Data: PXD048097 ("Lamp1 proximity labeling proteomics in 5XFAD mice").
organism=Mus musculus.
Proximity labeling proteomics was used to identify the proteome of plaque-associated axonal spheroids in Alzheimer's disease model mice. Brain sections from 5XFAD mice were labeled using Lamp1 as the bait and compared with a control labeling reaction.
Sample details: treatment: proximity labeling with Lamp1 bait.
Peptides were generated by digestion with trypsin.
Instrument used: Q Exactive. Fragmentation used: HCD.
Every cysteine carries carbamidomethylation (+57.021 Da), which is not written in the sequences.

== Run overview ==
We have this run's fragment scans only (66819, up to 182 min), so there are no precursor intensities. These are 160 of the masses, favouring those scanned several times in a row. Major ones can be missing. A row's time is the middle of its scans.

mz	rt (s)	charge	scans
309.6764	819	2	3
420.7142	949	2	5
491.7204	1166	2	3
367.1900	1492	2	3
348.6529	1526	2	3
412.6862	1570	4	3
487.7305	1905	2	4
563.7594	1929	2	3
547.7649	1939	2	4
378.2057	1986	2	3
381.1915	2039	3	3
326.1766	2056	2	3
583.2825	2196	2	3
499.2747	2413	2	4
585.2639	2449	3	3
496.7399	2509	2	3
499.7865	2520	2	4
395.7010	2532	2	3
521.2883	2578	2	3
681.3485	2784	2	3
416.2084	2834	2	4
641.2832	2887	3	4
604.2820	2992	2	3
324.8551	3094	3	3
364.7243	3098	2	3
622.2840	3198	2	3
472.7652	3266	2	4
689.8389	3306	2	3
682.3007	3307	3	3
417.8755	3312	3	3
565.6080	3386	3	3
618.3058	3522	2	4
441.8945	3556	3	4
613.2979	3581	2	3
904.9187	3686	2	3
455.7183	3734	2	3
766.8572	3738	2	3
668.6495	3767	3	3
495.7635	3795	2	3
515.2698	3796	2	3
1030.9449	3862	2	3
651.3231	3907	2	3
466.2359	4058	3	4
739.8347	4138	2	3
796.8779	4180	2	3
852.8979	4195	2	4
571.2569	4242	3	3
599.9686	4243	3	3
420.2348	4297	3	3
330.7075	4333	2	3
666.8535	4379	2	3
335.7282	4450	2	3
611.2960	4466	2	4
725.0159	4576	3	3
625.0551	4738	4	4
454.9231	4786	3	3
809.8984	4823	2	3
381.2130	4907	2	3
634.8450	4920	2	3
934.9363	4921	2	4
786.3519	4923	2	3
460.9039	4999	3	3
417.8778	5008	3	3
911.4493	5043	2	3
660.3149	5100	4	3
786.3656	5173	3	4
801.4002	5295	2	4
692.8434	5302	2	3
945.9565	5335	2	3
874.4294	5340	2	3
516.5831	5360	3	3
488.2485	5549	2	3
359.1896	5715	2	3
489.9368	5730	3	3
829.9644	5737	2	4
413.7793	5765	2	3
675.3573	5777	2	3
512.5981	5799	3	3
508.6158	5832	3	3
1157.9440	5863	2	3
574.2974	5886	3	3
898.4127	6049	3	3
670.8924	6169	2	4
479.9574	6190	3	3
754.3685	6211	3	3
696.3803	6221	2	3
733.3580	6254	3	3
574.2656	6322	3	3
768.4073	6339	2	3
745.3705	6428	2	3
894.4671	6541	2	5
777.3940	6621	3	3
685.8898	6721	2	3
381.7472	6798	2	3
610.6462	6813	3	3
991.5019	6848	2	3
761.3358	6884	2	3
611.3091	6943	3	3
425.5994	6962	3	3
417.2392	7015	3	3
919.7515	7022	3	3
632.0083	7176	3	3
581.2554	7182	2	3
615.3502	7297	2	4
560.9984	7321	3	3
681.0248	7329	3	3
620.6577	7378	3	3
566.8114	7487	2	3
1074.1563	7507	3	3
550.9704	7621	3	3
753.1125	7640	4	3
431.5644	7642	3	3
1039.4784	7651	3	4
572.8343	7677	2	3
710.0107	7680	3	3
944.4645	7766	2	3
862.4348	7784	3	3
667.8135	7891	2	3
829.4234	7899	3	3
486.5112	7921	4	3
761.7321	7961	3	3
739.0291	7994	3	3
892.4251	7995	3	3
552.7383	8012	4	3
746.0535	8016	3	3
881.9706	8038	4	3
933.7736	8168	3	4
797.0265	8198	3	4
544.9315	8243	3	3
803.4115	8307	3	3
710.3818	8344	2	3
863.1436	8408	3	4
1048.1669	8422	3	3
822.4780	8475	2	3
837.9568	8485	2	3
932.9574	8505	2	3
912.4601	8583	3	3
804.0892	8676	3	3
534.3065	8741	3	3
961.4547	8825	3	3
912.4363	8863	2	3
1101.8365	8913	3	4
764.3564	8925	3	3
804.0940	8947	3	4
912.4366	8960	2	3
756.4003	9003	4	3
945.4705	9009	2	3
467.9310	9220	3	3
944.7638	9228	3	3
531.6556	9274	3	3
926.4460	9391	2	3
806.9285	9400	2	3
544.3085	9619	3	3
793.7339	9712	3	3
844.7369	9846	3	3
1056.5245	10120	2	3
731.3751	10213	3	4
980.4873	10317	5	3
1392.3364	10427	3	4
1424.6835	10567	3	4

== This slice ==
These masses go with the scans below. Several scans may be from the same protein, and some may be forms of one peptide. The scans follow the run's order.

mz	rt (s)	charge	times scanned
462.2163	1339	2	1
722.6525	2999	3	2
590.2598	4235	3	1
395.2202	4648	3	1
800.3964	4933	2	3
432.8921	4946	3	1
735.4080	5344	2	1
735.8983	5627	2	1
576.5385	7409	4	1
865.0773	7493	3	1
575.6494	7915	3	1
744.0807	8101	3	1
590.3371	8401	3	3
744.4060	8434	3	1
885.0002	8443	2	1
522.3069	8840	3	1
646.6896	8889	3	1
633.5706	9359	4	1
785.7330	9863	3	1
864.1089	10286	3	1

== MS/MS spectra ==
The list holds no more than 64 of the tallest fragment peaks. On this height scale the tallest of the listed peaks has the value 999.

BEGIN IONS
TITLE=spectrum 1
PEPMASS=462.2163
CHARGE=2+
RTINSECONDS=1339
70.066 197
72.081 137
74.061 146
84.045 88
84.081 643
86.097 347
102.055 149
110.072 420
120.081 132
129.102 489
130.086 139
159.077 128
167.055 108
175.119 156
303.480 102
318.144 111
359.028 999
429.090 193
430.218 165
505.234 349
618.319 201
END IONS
Proposed peptide: TGM[Oxidation]IESNR
Estimated confidence: 0.99
Protein: Disks large homolog 3 (Dlg3, P70175)
Fragment matches: 74.061 is a1, 84.045 is Imm-E-18, 86.097 is Imm-L/I, 102.055 is Imm-E, 159.077 is b2, 175.119 is y1, 430.218 is precursor-64^2, 505.234 is y4, 618.319 is y5

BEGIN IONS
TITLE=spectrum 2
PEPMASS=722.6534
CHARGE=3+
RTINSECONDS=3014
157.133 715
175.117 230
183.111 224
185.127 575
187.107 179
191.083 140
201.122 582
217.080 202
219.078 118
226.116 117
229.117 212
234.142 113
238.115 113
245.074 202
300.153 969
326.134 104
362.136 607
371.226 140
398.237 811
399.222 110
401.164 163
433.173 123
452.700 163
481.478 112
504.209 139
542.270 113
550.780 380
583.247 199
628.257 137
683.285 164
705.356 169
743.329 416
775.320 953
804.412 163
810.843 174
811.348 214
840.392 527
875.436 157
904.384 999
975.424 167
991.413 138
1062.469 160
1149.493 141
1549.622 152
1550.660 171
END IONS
Proposed peptide: AIDVM[Oxidation]APSSESSAPSHSM[Oxidation]SSR
Estimated confidence: 0.99
Protein: Isoform 2 of Disks large-associated protein 4 (Dlgap4, B1AZP2-2)
Fragment matches: 157.133 is a2, 175.117 is y1, 185.127 is b2, 191.083 is internal-M[Oxidation]A-28, 201.122 is internal-ID-28, 217.080 is internal-SE, 219.078 is internal-M[Oxidation]A, 229.117 is internal-ID, 300.153 is b3, 362.136 is internal-DVM[Oxidation], 371.226 is a4, 399.222 is b4, 401.164 is internal-PSSE, 433.173 is internal-DVM[Oxidation]A, 452.700 is y8^2, 583.247 is y5, 683.285 is y13^2, 743.329 is y15-64^2, 775.320 is y15^2, 810.843 is y16^2, 811.348 is y16^2+i, 840.392 is y8-64, 904.384 is y8, 975.424 is y9, 991.413 is y19^2, 1062.469 is y10, 1149.493 is y11, 1549.622 is y15

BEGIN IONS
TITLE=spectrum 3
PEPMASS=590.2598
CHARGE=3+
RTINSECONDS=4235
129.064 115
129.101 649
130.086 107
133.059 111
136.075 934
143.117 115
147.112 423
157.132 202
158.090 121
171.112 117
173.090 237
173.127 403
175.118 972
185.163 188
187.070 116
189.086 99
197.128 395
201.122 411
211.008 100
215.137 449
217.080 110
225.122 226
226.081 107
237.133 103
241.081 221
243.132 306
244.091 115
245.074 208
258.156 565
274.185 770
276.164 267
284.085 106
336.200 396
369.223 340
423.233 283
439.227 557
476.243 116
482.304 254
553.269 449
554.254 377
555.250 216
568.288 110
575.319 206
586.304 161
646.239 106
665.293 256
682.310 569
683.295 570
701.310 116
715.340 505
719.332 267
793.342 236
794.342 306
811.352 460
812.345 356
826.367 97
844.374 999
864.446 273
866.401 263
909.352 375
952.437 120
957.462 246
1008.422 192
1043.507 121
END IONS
Proposed peptide: ELSDQAGSDFENSDVR
Estimated confidence: 0.90
Protein: Heat shock 70 kDa protein 12A (Hspa12a, Q8K0U4)
Fragment matches: 158.090 is y1-17, 175.118 is y1, 215.137 is a2, 225.122 is b2-18, 243.132 is b2, 274.185 is y2, 476.243 is y4, 683.295 is b7-18, 701.310 is b7, 719.332 is y6, 811.352 is y15-18^2, 866.401 is y7
Likely interfering peptide: VVHSYEELEENYTR [z=3] - 276.164 is y2, 336.200 is b3, 423.233 is b4, 439.227 is y3, 553.269 is y4, 682.310 is y5, 715.340 is b6, 844.374 is b7, 957.462 is b8

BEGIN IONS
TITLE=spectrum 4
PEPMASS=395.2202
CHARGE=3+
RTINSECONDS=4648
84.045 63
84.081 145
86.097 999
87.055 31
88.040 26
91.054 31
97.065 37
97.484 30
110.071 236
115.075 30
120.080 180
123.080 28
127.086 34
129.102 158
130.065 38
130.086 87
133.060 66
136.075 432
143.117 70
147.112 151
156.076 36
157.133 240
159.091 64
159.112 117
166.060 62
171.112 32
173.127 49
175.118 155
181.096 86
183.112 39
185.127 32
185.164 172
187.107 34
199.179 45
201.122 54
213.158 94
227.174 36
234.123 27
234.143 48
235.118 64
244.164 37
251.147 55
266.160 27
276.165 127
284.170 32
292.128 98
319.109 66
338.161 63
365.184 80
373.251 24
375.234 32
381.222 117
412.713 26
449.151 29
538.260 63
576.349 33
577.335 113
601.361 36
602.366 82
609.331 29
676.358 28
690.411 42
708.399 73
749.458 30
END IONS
Proposed peptide: AIYQVDLPHK
Estimated confidence: 0.99
Protein: Pleckstrin homology domain-containing family M member 2 (Plekhm2, Z4YJW6)
Fragment matches: 84.045 is Imm-Q-17, 84.081 is Imm-K-17, 86.097 is Imm-L/I, 88.040 is Imm-D, 110.071 is Imm-H, 129.102 is y1-18, 130.086 is y1-17, 136.075 is Imm-Y, 147.112 is y1, 157.133 is a2, 185.127 is b2, 235.118 is internal-PH, 266.160 is y2-18, 284.170 is y2, 292.128 is internal-YQ, 381.222 is y3, 609.331 is y5, 708.399 is y6

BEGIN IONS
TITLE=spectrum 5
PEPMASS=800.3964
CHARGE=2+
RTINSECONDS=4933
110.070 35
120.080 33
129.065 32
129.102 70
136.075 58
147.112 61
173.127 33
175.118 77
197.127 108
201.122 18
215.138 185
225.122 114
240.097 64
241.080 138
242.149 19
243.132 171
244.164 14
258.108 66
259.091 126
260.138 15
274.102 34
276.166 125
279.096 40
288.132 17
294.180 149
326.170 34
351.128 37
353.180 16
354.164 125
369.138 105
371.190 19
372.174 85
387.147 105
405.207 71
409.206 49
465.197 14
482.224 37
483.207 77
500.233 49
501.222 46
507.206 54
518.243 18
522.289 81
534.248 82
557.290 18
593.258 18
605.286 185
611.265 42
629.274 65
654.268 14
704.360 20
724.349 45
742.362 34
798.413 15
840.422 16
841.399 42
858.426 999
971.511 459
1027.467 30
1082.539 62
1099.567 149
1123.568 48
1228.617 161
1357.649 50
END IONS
Proposed peptide: ELEEQLGPVAEETR
Estimated confidence: 0.99
Protein: Apolipoprotein E (Apoe, P08226)
Fragment matches: 175.118 is y1, 197.127 is internal-PV, 215.138 is a2, 225.122 is b2-18, 240.097 is internal-EQ-18, 241.080 is internal-EE-18, 242.149 is internal-QL, 243.132 is b2, 258.108 is internal-EQ, 259.091 is internal-EE, 276.166 is y2, 353.180 is internal-EQL-18, 354.164 is b3-18, 369.138 is internal-EEQ-18, 371.190 is internal-EQL, 372.174 is b3, 387.147 is internal-EEQ, 405.207 is y3, 483.207 is b4-18, 500.233 is internal-LEEQ, 534.248 is y4, 605.286 is y5, 611.265 is b5-18, 629.274 is b5, 704.360 is y6, 724.349 is b6-18, 742.362 is b6, 840.422 is y8-18, 841.399 is y8-17, 858.426 is y8, 971.511 is y9, 1082.539 is y10-17, 1099.567 is y10, 1228.617 is y11, 1357.649 is y12

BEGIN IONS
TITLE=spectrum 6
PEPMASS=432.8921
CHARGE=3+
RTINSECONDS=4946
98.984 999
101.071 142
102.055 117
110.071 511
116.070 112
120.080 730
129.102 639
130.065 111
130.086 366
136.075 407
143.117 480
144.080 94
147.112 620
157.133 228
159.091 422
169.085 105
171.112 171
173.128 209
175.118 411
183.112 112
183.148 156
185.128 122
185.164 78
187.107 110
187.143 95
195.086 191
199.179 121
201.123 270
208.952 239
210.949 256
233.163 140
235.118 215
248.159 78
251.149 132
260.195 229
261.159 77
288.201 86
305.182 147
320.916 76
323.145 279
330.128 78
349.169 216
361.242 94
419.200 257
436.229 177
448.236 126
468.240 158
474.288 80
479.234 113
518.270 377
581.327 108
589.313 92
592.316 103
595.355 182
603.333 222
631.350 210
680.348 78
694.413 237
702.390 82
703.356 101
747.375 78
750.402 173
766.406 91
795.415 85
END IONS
Proposed peptide: GHNVALWAVSDK
Estimated confidence: 0.90
Protein: Tectonin beta-propeller repeat-containing protein 1 (Tecpr1, Q80VP0)
Fragment matches: 110.071 is Imm-H, 129.102 is y1-18, 130.086 is y1-17, 147.112 is y1, 159.091 is Imm-W, 195.086 is b2, 349.169 is y3, 436.229 is y8-18^2, 448.236 is y4, 479.234 is b5, 518.270 is b10^2, 592.316 is b6

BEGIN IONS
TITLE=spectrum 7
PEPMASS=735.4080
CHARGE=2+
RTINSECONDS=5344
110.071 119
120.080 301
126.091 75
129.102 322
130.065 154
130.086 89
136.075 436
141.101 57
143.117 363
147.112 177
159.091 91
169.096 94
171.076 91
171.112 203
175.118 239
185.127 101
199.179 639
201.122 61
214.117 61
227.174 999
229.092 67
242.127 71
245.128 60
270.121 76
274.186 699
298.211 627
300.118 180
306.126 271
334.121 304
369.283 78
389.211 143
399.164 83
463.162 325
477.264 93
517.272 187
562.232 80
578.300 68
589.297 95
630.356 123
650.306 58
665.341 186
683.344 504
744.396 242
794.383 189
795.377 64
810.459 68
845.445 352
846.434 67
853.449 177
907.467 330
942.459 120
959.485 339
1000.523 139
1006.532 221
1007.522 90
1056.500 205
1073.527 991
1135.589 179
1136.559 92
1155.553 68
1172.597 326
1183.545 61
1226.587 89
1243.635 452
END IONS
Proposed peptide: LLAVNNTNLQDVR
Estimated confidence: 0.99
Protein: Disks large homolog 3 (Dlg3, P70175)
Fragment matches: 143.117 is internal-AV-28, 171.112 is internal-AV, 175.118 is y1, 185.127 is internal-LA, 199.179 is a2, 214.117 is internal-VN, 227.174 is b2, 229.092 is internal-NN, 274.186 is y2, 298.211 is b3, 389.211 is y3, 517.272 is y4, 630.356 is y5, 744.396 is y6, 845.445 is y7, 942.459 is y8-17, 959.485 is y8, 1056.500 is y9-17, 1073.527 is y9, 1172.597 is y10, 1243.635 is y11

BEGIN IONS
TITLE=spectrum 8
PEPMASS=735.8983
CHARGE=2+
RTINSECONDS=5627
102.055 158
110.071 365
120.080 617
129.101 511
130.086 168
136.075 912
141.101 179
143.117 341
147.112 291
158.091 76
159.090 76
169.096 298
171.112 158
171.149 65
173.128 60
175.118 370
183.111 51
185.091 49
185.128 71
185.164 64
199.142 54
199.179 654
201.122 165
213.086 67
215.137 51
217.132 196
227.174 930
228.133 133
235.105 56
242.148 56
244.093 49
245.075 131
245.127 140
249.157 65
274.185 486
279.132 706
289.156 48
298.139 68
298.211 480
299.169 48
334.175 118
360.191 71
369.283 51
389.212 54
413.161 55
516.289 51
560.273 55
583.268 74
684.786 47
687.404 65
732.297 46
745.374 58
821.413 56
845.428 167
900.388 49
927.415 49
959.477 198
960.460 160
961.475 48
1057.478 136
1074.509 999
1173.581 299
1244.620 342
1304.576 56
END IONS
Proposed peptide: LLAVNN[Deamidated]TNLQDVR
Estimated confidence: 0.40
Runners-up: LLAVN[Deamidated]NTNLQDVR (confidence 0.25); LLAVNNTN[Deamidated]LQDVR (confidence 0.15); LLAVNNTNLQ[Deamidated]DVR (confidence 0.15)
The fragments leave the site open.
Protein: Disks large homolog 3 (Dlg3, P70175)
Fragment matches under the best match: 158.091 is y1-17, 175.118 is y1, 199.179 is a2, 227.174 is b2, 274.185 is y2, 298.211 is b3, 389.212 is y3, 960.460 is y8, 1057.478 is y9-17, 1074.509 is y9, 1173.581 is y10, 1244.620 is y11

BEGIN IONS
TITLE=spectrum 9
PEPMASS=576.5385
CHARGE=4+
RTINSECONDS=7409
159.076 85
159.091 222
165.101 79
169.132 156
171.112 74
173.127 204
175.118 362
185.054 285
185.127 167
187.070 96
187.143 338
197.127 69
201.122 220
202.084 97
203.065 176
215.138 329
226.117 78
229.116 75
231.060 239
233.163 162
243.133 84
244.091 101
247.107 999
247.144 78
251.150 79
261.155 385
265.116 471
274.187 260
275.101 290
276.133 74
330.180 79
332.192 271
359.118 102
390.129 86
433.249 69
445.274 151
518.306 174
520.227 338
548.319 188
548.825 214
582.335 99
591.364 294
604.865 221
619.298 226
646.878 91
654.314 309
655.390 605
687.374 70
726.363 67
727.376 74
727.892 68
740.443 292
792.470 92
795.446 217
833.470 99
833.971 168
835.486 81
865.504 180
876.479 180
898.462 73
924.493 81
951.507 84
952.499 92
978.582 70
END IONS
Proposed peptide: EYDDN[Deamidated]GEGITIFRPLHLANK
Estimated confidence: 0.40
Runners-up: anything else (confidence 0.60)
Protein: Protein disulfide-isomerase A3 (Pdia3, P27773), if the peptide is right
Fragment matches: 244.091 is internal-GEG, 261.155 is y2, 265.116 is a2, 275.101 is b2-18, 332.192 is y3, 359.118 is internal-N[Deamidated]GEG, 390.129 is b3-18, 445.274 is y4, 518.306 is internal-TIFR, 548.319 is y9^2, 548.825 is y9^2+i, 582.335 is y5, 604.865 is y10^2, 646.878 is y11-17^2, 655.390 is y11^2, 740.443 is y13^2, 792.470 is y7, 833.470 is y15^2, 833.971 is y15^2+i

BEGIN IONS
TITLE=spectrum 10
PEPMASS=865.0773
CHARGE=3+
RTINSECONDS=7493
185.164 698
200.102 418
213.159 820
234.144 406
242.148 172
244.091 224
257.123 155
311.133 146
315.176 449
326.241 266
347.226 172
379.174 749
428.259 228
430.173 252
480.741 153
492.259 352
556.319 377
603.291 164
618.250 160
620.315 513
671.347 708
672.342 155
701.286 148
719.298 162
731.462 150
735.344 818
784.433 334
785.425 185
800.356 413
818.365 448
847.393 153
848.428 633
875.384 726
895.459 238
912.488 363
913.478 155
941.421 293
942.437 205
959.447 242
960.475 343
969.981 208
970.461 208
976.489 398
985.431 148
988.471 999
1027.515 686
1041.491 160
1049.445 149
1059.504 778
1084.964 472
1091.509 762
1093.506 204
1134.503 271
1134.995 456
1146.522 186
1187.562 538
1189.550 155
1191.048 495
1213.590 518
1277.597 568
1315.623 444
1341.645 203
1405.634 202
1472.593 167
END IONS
Proposed peptide: YTEHSTVGLAQQWDQLDQLGM[Oxidation]R as its M+1 isotope
Estimated confidence: 0.90
Protein: Spectrin alpha chain, non-erythrocytic 1 (Sptan1, P16546)
Fragment matches: 200.102 is internal-AQ, 242.148 is internal-QL, 244.091 is internal-DQ, 257.123 is internal-QQ, 315.176 is y3-64, 379.174 is y3, 428.259 is y4-64, 430.173 is internal-QWD, 492.259 is y4, 556.319 is y5-64, 603.291 is y5-17, 618.250 is b5, 620.315 is y5, 671.347 is y6-64, 701.286 is b6-18, 719.298 is b6, 735.344 is y6, 784.433 is y7-64, 800.356 is b7-18, 818.365 is b7, 847.393 is a8, 848.428 is y7, 875.384 is b8, 912.488 is y8-64, 959.447 is y8-17, 960.475 is a9, 970.461 is b9-18, 976.489 is y8, 988.471 is b9, 1027.515 is y9-64, 1041.491 is b10-18, 1059.504 is b10, 1091.509 is y9, 1187.562 is b11, 1213.590 is y10-64, 1277.597 is y10, 1315.623 is b12, 1341.645 is y11-64, 1405.634 is y11

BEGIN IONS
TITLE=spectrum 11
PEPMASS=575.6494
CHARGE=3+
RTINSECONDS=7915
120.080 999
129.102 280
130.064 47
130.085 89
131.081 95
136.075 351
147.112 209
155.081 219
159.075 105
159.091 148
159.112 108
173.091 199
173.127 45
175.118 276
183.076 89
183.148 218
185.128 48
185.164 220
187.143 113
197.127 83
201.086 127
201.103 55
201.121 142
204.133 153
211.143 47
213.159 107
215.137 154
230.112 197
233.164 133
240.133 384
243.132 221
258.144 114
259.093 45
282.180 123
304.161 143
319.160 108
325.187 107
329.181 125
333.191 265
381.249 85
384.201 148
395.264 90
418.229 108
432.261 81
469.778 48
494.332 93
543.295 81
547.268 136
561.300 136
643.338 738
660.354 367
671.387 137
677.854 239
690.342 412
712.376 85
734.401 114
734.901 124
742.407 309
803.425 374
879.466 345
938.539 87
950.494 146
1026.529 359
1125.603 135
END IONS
Proposed peptide: ASVITQVFHVPLEER
Estimated confidence: 0.99
Protein: Vigilin (Hdlbp, Q8VDJ3)
Fragment matches: 120.080 is Imm-F, 131.081 is a2, 159.075 is b2, 175.118 is y1, 240.133 is b3-18, 258.144 is b3, 304.161 is y2, 329.181 is internal-TQV, 384.201 is internal-VFH, 643.338 is y5, 677.854 is y11^2, 734.401 is y12^2, 734.901 is y12^2+i, 742.407 is y6, 879.466 is y7, 1026.529 is y8, 1125.603 is y9

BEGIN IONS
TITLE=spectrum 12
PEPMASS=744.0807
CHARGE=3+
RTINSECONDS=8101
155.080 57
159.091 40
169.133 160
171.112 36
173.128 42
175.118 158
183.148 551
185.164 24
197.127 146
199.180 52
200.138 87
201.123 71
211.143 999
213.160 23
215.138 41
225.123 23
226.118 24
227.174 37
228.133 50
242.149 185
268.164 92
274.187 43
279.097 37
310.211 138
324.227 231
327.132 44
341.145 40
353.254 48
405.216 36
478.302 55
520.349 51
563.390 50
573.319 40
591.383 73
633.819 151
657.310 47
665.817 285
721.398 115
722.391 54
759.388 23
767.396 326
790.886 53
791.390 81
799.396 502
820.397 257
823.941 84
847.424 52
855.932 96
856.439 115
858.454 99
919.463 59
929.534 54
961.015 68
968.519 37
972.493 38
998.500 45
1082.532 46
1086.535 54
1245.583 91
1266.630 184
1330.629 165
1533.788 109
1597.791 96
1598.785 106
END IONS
Proposed peptide: IPVPILPGLPM[Oxidation]NNHGNYIVR
Estimated confidence: 0.99
Protein: Electron transfer flavoprotein-ubiquinone oxidoreductase, mitochondrial (Etfdh, Q921G7)
Fragment matches: 155.080 is internal-PG, 169.133 is internal-PV-28, 171.112 is internal-GL, 175.118 is y1, 183.148 is a2, 185.164 is internal-IV-28, 197.127 is internal-PV, 199.180 is internal-IL-28, 211.143 is b2, 213.160 is internal-IV, 227.174 is internal-IL, 268.164 is internal-LPG, 274.187 is y2, 310.211 is b3, 324.227 is internal-PIL, 478.302 is internal-PILPG, 520.349 is b5, 591.383 is internal-PILPGL, 633.819 is y11-64^2, 657.310 is y11-17^2, 665.817 is y11^2, 721.398 is y6, 767.396 is y14-64^2, 790.886 is y14-17^2, 791.390 is y14-17^2+i, 799.396 is y14^2, 823.941 is y15-64^2, 847.424 is y15-17^2, 855.932 is y15^2, 856.439 is y15^2+i, 858.454 is y7, 961.015 is y17^2, 972.493 is y8, 1086.535 is y9, 1266.630 is y11-64, 1330.629 is y11, 1533.788 is y14-64, 1597.791 is y14, 1598.785 is y14+i

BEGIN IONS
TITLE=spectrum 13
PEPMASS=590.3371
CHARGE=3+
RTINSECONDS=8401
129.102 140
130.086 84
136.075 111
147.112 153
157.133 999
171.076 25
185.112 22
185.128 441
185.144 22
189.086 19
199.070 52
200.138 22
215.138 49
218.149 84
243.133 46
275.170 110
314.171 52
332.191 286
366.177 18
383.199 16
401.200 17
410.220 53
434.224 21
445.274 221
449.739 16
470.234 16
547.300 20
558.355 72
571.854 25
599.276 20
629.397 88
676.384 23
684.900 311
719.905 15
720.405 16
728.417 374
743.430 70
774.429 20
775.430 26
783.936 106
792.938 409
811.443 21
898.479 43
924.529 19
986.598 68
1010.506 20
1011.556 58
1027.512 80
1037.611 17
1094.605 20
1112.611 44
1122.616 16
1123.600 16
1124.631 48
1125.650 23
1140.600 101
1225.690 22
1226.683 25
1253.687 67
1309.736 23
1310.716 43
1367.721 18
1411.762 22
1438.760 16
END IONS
Proposed peptide: ALESPERPFLAILGGAK
Estimated confidence: 0.99
Protein: Phosphoglycerate kinase 1 (Pgk1, P09411)
Fragment matches: 129.102 is y1-18, 130.086 is y1-17, 147.112 is y1, 157.133 is a2, 185.128 is b2, 200.138 is y2-18, 215.138 is internal-LE-28, 218.149 is y2, 243.133 is internal-LE, 275.170 is y3, 314.171 is b3, 332.191 is y4, 383.199 is b7-18^2, 401.200 is b4, 445.274 is y5, 470.234 is internal-SPER, 558.355 is y6, 571.854 is y11^2, 629.397 is y7, 676.384 is y13-17^2, 684.900 is y13^2, 719.905 is y14-17^2, 720.405 is y14-17^2+i, 728.417 is y14^2, 783.936 is y15-18^2, 792.938 is y15^2, 986.598 is y10, 1027.512 is b9, 1112.611 is a10, 1140.600 is b10

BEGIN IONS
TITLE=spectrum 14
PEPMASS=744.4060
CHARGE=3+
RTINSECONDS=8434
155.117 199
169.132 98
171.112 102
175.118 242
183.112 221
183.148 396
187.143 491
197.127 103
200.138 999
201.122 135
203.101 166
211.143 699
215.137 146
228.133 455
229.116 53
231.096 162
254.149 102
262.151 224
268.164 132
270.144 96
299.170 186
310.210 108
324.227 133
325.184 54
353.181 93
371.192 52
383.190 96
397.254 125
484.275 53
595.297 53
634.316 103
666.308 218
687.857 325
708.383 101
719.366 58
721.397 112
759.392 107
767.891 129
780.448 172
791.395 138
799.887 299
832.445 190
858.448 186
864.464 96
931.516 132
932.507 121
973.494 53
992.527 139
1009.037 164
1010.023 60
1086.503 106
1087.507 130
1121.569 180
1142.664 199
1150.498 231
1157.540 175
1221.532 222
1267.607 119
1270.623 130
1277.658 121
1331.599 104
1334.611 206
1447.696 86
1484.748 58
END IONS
Relative to scan 12, this peptide measures about 0.98 Da heavier. The peaks in common include scan 12's b2, b3, y1, y6 and y7. Shifted by that mass, divided by the ion's charge: that scan's y9 to 1087.507, y11 to 1331.599, y11^2 to 666.308, y14^2 to 799.887.
Proposed peptide: IPVPILPGLPM[Oxidation]NN[Deamidated]HGNYIVR
Estimated confidence: 0.75
Runners-up: IPVPILPGLPM[Oxidation]N[Deamidated]NHGNYIVR (confidence 0.15)
The fragments leave the site open.
Protein: Electron transfer flavoprotein-ubiquinone oxidoreductase, mitochondrial (Etfdh, Q921G7)
Fragment matches under the best match: 175.118 is y1, 183.148 is a2, 211.143 is b2, 268.164 is internal-LPG, 310.210 is b3, 324.227 is internal-PIL, 666.308 is y11^2, 721.397 is y6, 767.891 is y14-64^2, 799.887 is y14^2, 858.448 is y7, 1087.507 is y9, 1267.607 is y11-64, 1331.599 is y11

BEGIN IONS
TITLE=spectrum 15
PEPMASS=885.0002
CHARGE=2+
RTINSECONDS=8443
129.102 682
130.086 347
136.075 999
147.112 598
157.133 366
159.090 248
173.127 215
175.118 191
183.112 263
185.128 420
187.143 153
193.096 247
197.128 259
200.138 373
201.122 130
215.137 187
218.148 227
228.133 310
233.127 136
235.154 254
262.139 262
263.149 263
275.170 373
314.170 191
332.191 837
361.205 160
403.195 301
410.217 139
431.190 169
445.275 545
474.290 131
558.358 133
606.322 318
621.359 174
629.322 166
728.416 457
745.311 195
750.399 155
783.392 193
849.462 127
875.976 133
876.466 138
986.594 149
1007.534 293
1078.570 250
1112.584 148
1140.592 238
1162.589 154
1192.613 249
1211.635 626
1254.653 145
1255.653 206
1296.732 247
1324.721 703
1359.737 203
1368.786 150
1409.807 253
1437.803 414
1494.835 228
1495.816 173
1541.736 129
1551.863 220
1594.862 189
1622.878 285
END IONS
The same neutral mass as scan 13, at another charge. The peaks in common include scan 13's y1, y2, y3, y4, y5, y6, y10 and y14^2.
Proposed peptide: ALESPERPFLAILGGAK
Estimated confidence: 0.99
Protein: Phosphoglycerate kinase 1 (Pgk1, P09411)
Fragment matches: 129.102 is y1-18, 130.086 is y1-17, 147.112 is y1, 157.133 is a2, 185.128 is b2, 200.138 is y2-18, 201.122 is y2-17, 218.148 is y2, 228.133 is internal-LGG, 275.170 is y3, 314.170 is b3, 332.191 is y4, 445.275 is y5, 558.358 is y6, 606.322 is b11^2, 728.416 is y14^2, 783.392 is b7, 986.594 is y10, 1140.592 is b10, 1211.635 is b11, 1296.732 is a12, 1324.721 is b12, 1368.786 is y13, 1409.807 is a13, 1437.803 is b13, 1494.835 is b14, 1622.878 is b16

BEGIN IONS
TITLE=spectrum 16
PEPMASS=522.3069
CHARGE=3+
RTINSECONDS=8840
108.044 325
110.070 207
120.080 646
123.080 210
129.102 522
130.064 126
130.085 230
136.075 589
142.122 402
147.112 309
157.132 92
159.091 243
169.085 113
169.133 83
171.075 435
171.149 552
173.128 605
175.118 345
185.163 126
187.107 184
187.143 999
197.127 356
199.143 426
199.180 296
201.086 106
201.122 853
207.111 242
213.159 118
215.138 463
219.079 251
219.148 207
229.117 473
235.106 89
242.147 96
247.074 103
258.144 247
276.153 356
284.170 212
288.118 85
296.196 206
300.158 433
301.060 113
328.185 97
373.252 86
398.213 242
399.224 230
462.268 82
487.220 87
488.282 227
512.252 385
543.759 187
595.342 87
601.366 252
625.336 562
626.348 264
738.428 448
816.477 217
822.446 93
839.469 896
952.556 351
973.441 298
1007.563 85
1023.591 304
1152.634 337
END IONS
Proposed peptide: ITVVEALTLLNNHK
Estimated confidence: 0.99
Protein: NADH dehydrogenase [ubiquinone] 1 alpha subcomplex assembly factor 4 (Ndufaf4, Q9D1H6)
Fragment matches: 110.070 is Imm-H, 129.102 is y1-18, 130.085 is y1-17, 147.112 is y1, 187.143 is a2, 197.127 is b2-18, 215.138 is b2, 284.170 is y2, 296.196 is b3-18, 328.185 is internal-VVE, 398.213 is y3, 399.224 is internal-VVEA, 512.252 is y4, 595.342 is b6-18, 625.336 is y5, 626.348 is y11^2, 738.428 is y6, 822.446 is y7-17, 839.469 is y7, 952.556 is y8, 1023.591 is y9, 1152.634 is y10

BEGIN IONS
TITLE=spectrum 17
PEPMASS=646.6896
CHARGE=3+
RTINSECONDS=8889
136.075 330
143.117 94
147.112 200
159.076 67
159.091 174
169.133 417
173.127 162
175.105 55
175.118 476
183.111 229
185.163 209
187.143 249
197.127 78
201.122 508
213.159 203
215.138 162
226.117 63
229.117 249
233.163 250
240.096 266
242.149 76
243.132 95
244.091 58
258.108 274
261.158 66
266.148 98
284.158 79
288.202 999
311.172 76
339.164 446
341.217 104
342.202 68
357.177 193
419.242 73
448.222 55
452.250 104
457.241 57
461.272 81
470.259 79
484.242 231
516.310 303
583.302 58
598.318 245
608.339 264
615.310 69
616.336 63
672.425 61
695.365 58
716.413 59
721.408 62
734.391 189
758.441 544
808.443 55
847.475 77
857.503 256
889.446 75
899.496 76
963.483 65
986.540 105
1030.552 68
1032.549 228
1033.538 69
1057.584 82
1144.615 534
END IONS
Proposed peptide: EQVLQPVSAEVLELDIR
Estimated confidence: 0.99
Protein: Guanine nucleotide-binding protein-like 1 (Gnl1, P36916)
Fragment matches: 159.076 is internal-SA, 169.133 is internal-PV-28, 175.118 is y1, 185.163 is internal-VL-28, 197.127 is internal-PV, 201.122 is internal-EV-28, 213.159 is internal-VL, 215.138 is internal-LE-28, 226.117 is internal-QP, 229.117 is internal-EV, 240.096 is b2-18, 242.149 is internal-LQ, 243.132 is internal-LE, 258.108 is b2, 266.148 is internal-PVS-18, 284.158 is internal-PVS, 288.202 is y2, 339.164 is b3-18, 341.217 is internal-QVL, 342.202 is internal-EVL, 357.177 is b3, 452.250 is b4-18, 470.259 is b4, 516.310 is y4, 583.302 is internal-PVSAEV, 598.318 is b5, 695.365 is b6, 758.441 is y6, 857.503 is y7, 986.540 is y8, 1057.584 is y9, 1144.615 is y10

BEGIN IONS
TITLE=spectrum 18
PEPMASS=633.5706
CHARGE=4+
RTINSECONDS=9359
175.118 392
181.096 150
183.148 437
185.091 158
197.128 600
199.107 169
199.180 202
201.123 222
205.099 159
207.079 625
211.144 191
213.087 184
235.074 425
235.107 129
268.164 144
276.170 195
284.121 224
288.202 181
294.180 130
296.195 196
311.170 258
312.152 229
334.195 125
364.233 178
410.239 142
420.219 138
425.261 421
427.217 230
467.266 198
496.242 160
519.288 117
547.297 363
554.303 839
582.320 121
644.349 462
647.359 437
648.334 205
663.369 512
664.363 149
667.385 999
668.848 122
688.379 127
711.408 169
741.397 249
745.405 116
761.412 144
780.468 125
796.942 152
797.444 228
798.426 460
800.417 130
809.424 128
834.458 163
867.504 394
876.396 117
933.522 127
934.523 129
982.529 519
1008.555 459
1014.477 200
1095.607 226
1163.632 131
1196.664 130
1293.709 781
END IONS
Proposed peptide: M[Oxidation]SPDAM[Oxidation]NALFKPTIDSIIEHLR
Estimated confidence: 0.99
Protein: Heat shock 70 kDa protein 12A (Hspa12a, Q8K0U4)
Fragment matches: 175.118 is y1, 181.096 is internal-PT-18, 185.091 is internal-SP, 199.107 is internal-PT, 201.123 is internal-SI, 207.079 is a2, 213.087 is internal-PD, 235.074 is b2, 276.170 is internal-FK, 284.121 is internal-PDA, 288.202 is y2, 334.195 is y5^2, 425.261 is y3, 427.217 is internal-PTID, 554.303 is y4, 647.359 is y11^2, 667.385 is y5, 711.408 is y12^2, 780.468 is y6, 867.504 is y7, 876.396 is b16^2, 982.529 is y8, 1095.607 is y9, 1196.664 is y10, 1293.709 is y11

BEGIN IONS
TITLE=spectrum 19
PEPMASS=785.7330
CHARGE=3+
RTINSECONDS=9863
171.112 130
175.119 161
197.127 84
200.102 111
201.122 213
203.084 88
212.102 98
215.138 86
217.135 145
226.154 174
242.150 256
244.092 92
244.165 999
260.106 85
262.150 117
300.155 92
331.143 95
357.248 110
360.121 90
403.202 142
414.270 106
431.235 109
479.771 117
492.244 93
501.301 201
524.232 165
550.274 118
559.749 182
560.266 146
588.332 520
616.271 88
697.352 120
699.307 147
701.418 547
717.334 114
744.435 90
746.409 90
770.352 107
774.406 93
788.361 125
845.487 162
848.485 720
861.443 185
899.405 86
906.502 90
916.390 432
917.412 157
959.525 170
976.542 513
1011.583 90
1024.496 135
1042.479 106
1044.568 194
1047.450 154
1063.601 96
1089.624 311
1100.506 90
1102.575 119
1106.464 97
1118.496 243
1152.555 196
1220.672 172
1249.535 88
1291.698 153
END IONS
Proposed peptide: LAIQEALSMM[Oxidation]VGAYSTLEGAQR
Estimated confidence: 0.50
Runners-up: LAIQEALSM[Oxidation]MVGAYSTLEGAQR (confidence 0.40)
The fragments leave the site open.
Protein: Proteasome adapter and scaffold protein ECM29 (Ecpas, Q6PDI5)
Fragment matches under the best match: 175.119 is y1, 431.235 is y4, 774.406 is y7, 861.443 is y8, 1024.496 is y9, 1152.555 is y11

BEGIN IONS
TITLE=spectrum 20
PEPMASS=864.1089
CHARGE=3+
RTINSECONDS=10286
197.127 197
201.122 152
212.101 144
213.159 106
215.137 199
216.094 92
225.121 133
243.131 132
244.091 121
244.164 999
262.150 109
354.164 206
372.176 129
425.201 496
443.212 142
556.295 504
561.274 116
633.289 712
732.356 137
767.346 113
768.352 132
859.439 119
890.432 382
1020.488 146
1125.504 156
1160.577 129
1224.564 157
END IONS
Proposed peptide: ELEALIQNLENVVEDYM[Oxidation]LVDPK
Estimated confidence: 0.90
Protein: Vigilin (Hdlbp, Q8VDJ3)
Fragment matches: 213.159 is internal-LV, 215.137 is a2, 216.094 is internal-EN-28, 225.121 is b2-18, 243.131 is b2, 244.091 is internal-EN, 244.164 is y2, 354.164 is b3-18, 372.176 is b3, 425.201 is b4-18, 443.212 is b4, 556.295 is b5, 1125.504 is y9, 1160.577 is y10-64, 1224.564 is y10

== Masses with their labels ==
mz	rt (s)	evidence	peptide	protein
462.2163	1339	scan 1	TGM[Oxidation]IESNR	Dlg3
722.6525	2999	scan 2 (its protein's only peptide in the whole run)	AIDVM[Oxidation]APSSESSAPSHSM[Oxidation]SSR	Dlgap4 (rests on one peptide)
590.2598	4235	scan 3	ELSDQAGSDFENSDVR	Hspa12a
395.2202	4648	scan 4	AIYQVDLPHK	Plekhm2
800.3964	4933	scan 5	ELEEQLGPVAEETR	Apoe
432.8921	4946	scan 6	GHNVALWAVSDK	Tecpr1
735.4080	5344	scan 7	LLAVNNTNLQDVR	Dlg3
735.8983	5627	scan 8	LLAVNN[Deamidated]TNLQDVR (site uncertain)	Dlg3
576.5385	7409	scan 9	EYDDN[Deamidated]GEGITIFRPLHLANK (only a guess)	Pdia3, if the peptide is right
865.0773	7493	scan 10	YTEHSTVGLAQQWDQLDQLGM[Oxidation]R as its M+1 isotope	Sptan1
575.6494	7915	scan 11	ASVITQVFHVPLEER	Hdlbp
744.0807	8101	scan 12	IPVPILPGLPM[Oxidation]NNHGNYIVR	Etfdh
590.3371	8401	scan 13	ALESPERPFLAILGGAK	Pgk1
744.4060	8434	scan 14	IPVPILPGLPM[Oxidation]NN[Deamidated]HGNYIVR (site uncertain)	Etfdh
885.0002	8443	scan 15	ALESPERPFLAILGGAK	Pgk1
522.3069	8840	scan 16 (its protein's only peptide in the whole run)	ITVVEALTLLNNHK	Ndufaf4 (rests on one peptide)
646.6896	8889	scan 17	EQVLQPVSAEVLELDIR	Gnl1
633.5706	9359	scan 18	M[Oxidation]SPDAM[Oxidation]NALFKPTIDSIIEHLR	Hspa12a
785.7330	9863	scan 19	LAIQEALSMM[Oxidation]VGAYSTLEGAQR (site uncertain)	Ecpas
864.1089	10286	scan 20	ELEALIQNLENVVEDYM[Oxidation]LVDPK	Hdlbp

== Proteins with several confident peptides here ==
- Scans 1, 7 and 8: 2 peptides of Disks large homolog 3 (Dlg3, P70175). These scans cover residues 296-308 and 602-609 of its 849 residues.
- Scans 3 and 18: 2 peptides of Heat shock 70 kDa protein 12A (Hspa12a, Q8K0U4). These scans cover residues 183-198 and 443-464 of its 675 residues.
- Scans 11 and 20: 2 peptides of Vigilin (Hdlbp, Q8VDJ3). These scans cover residues 73-87 and 789-810 of its 1268 residues.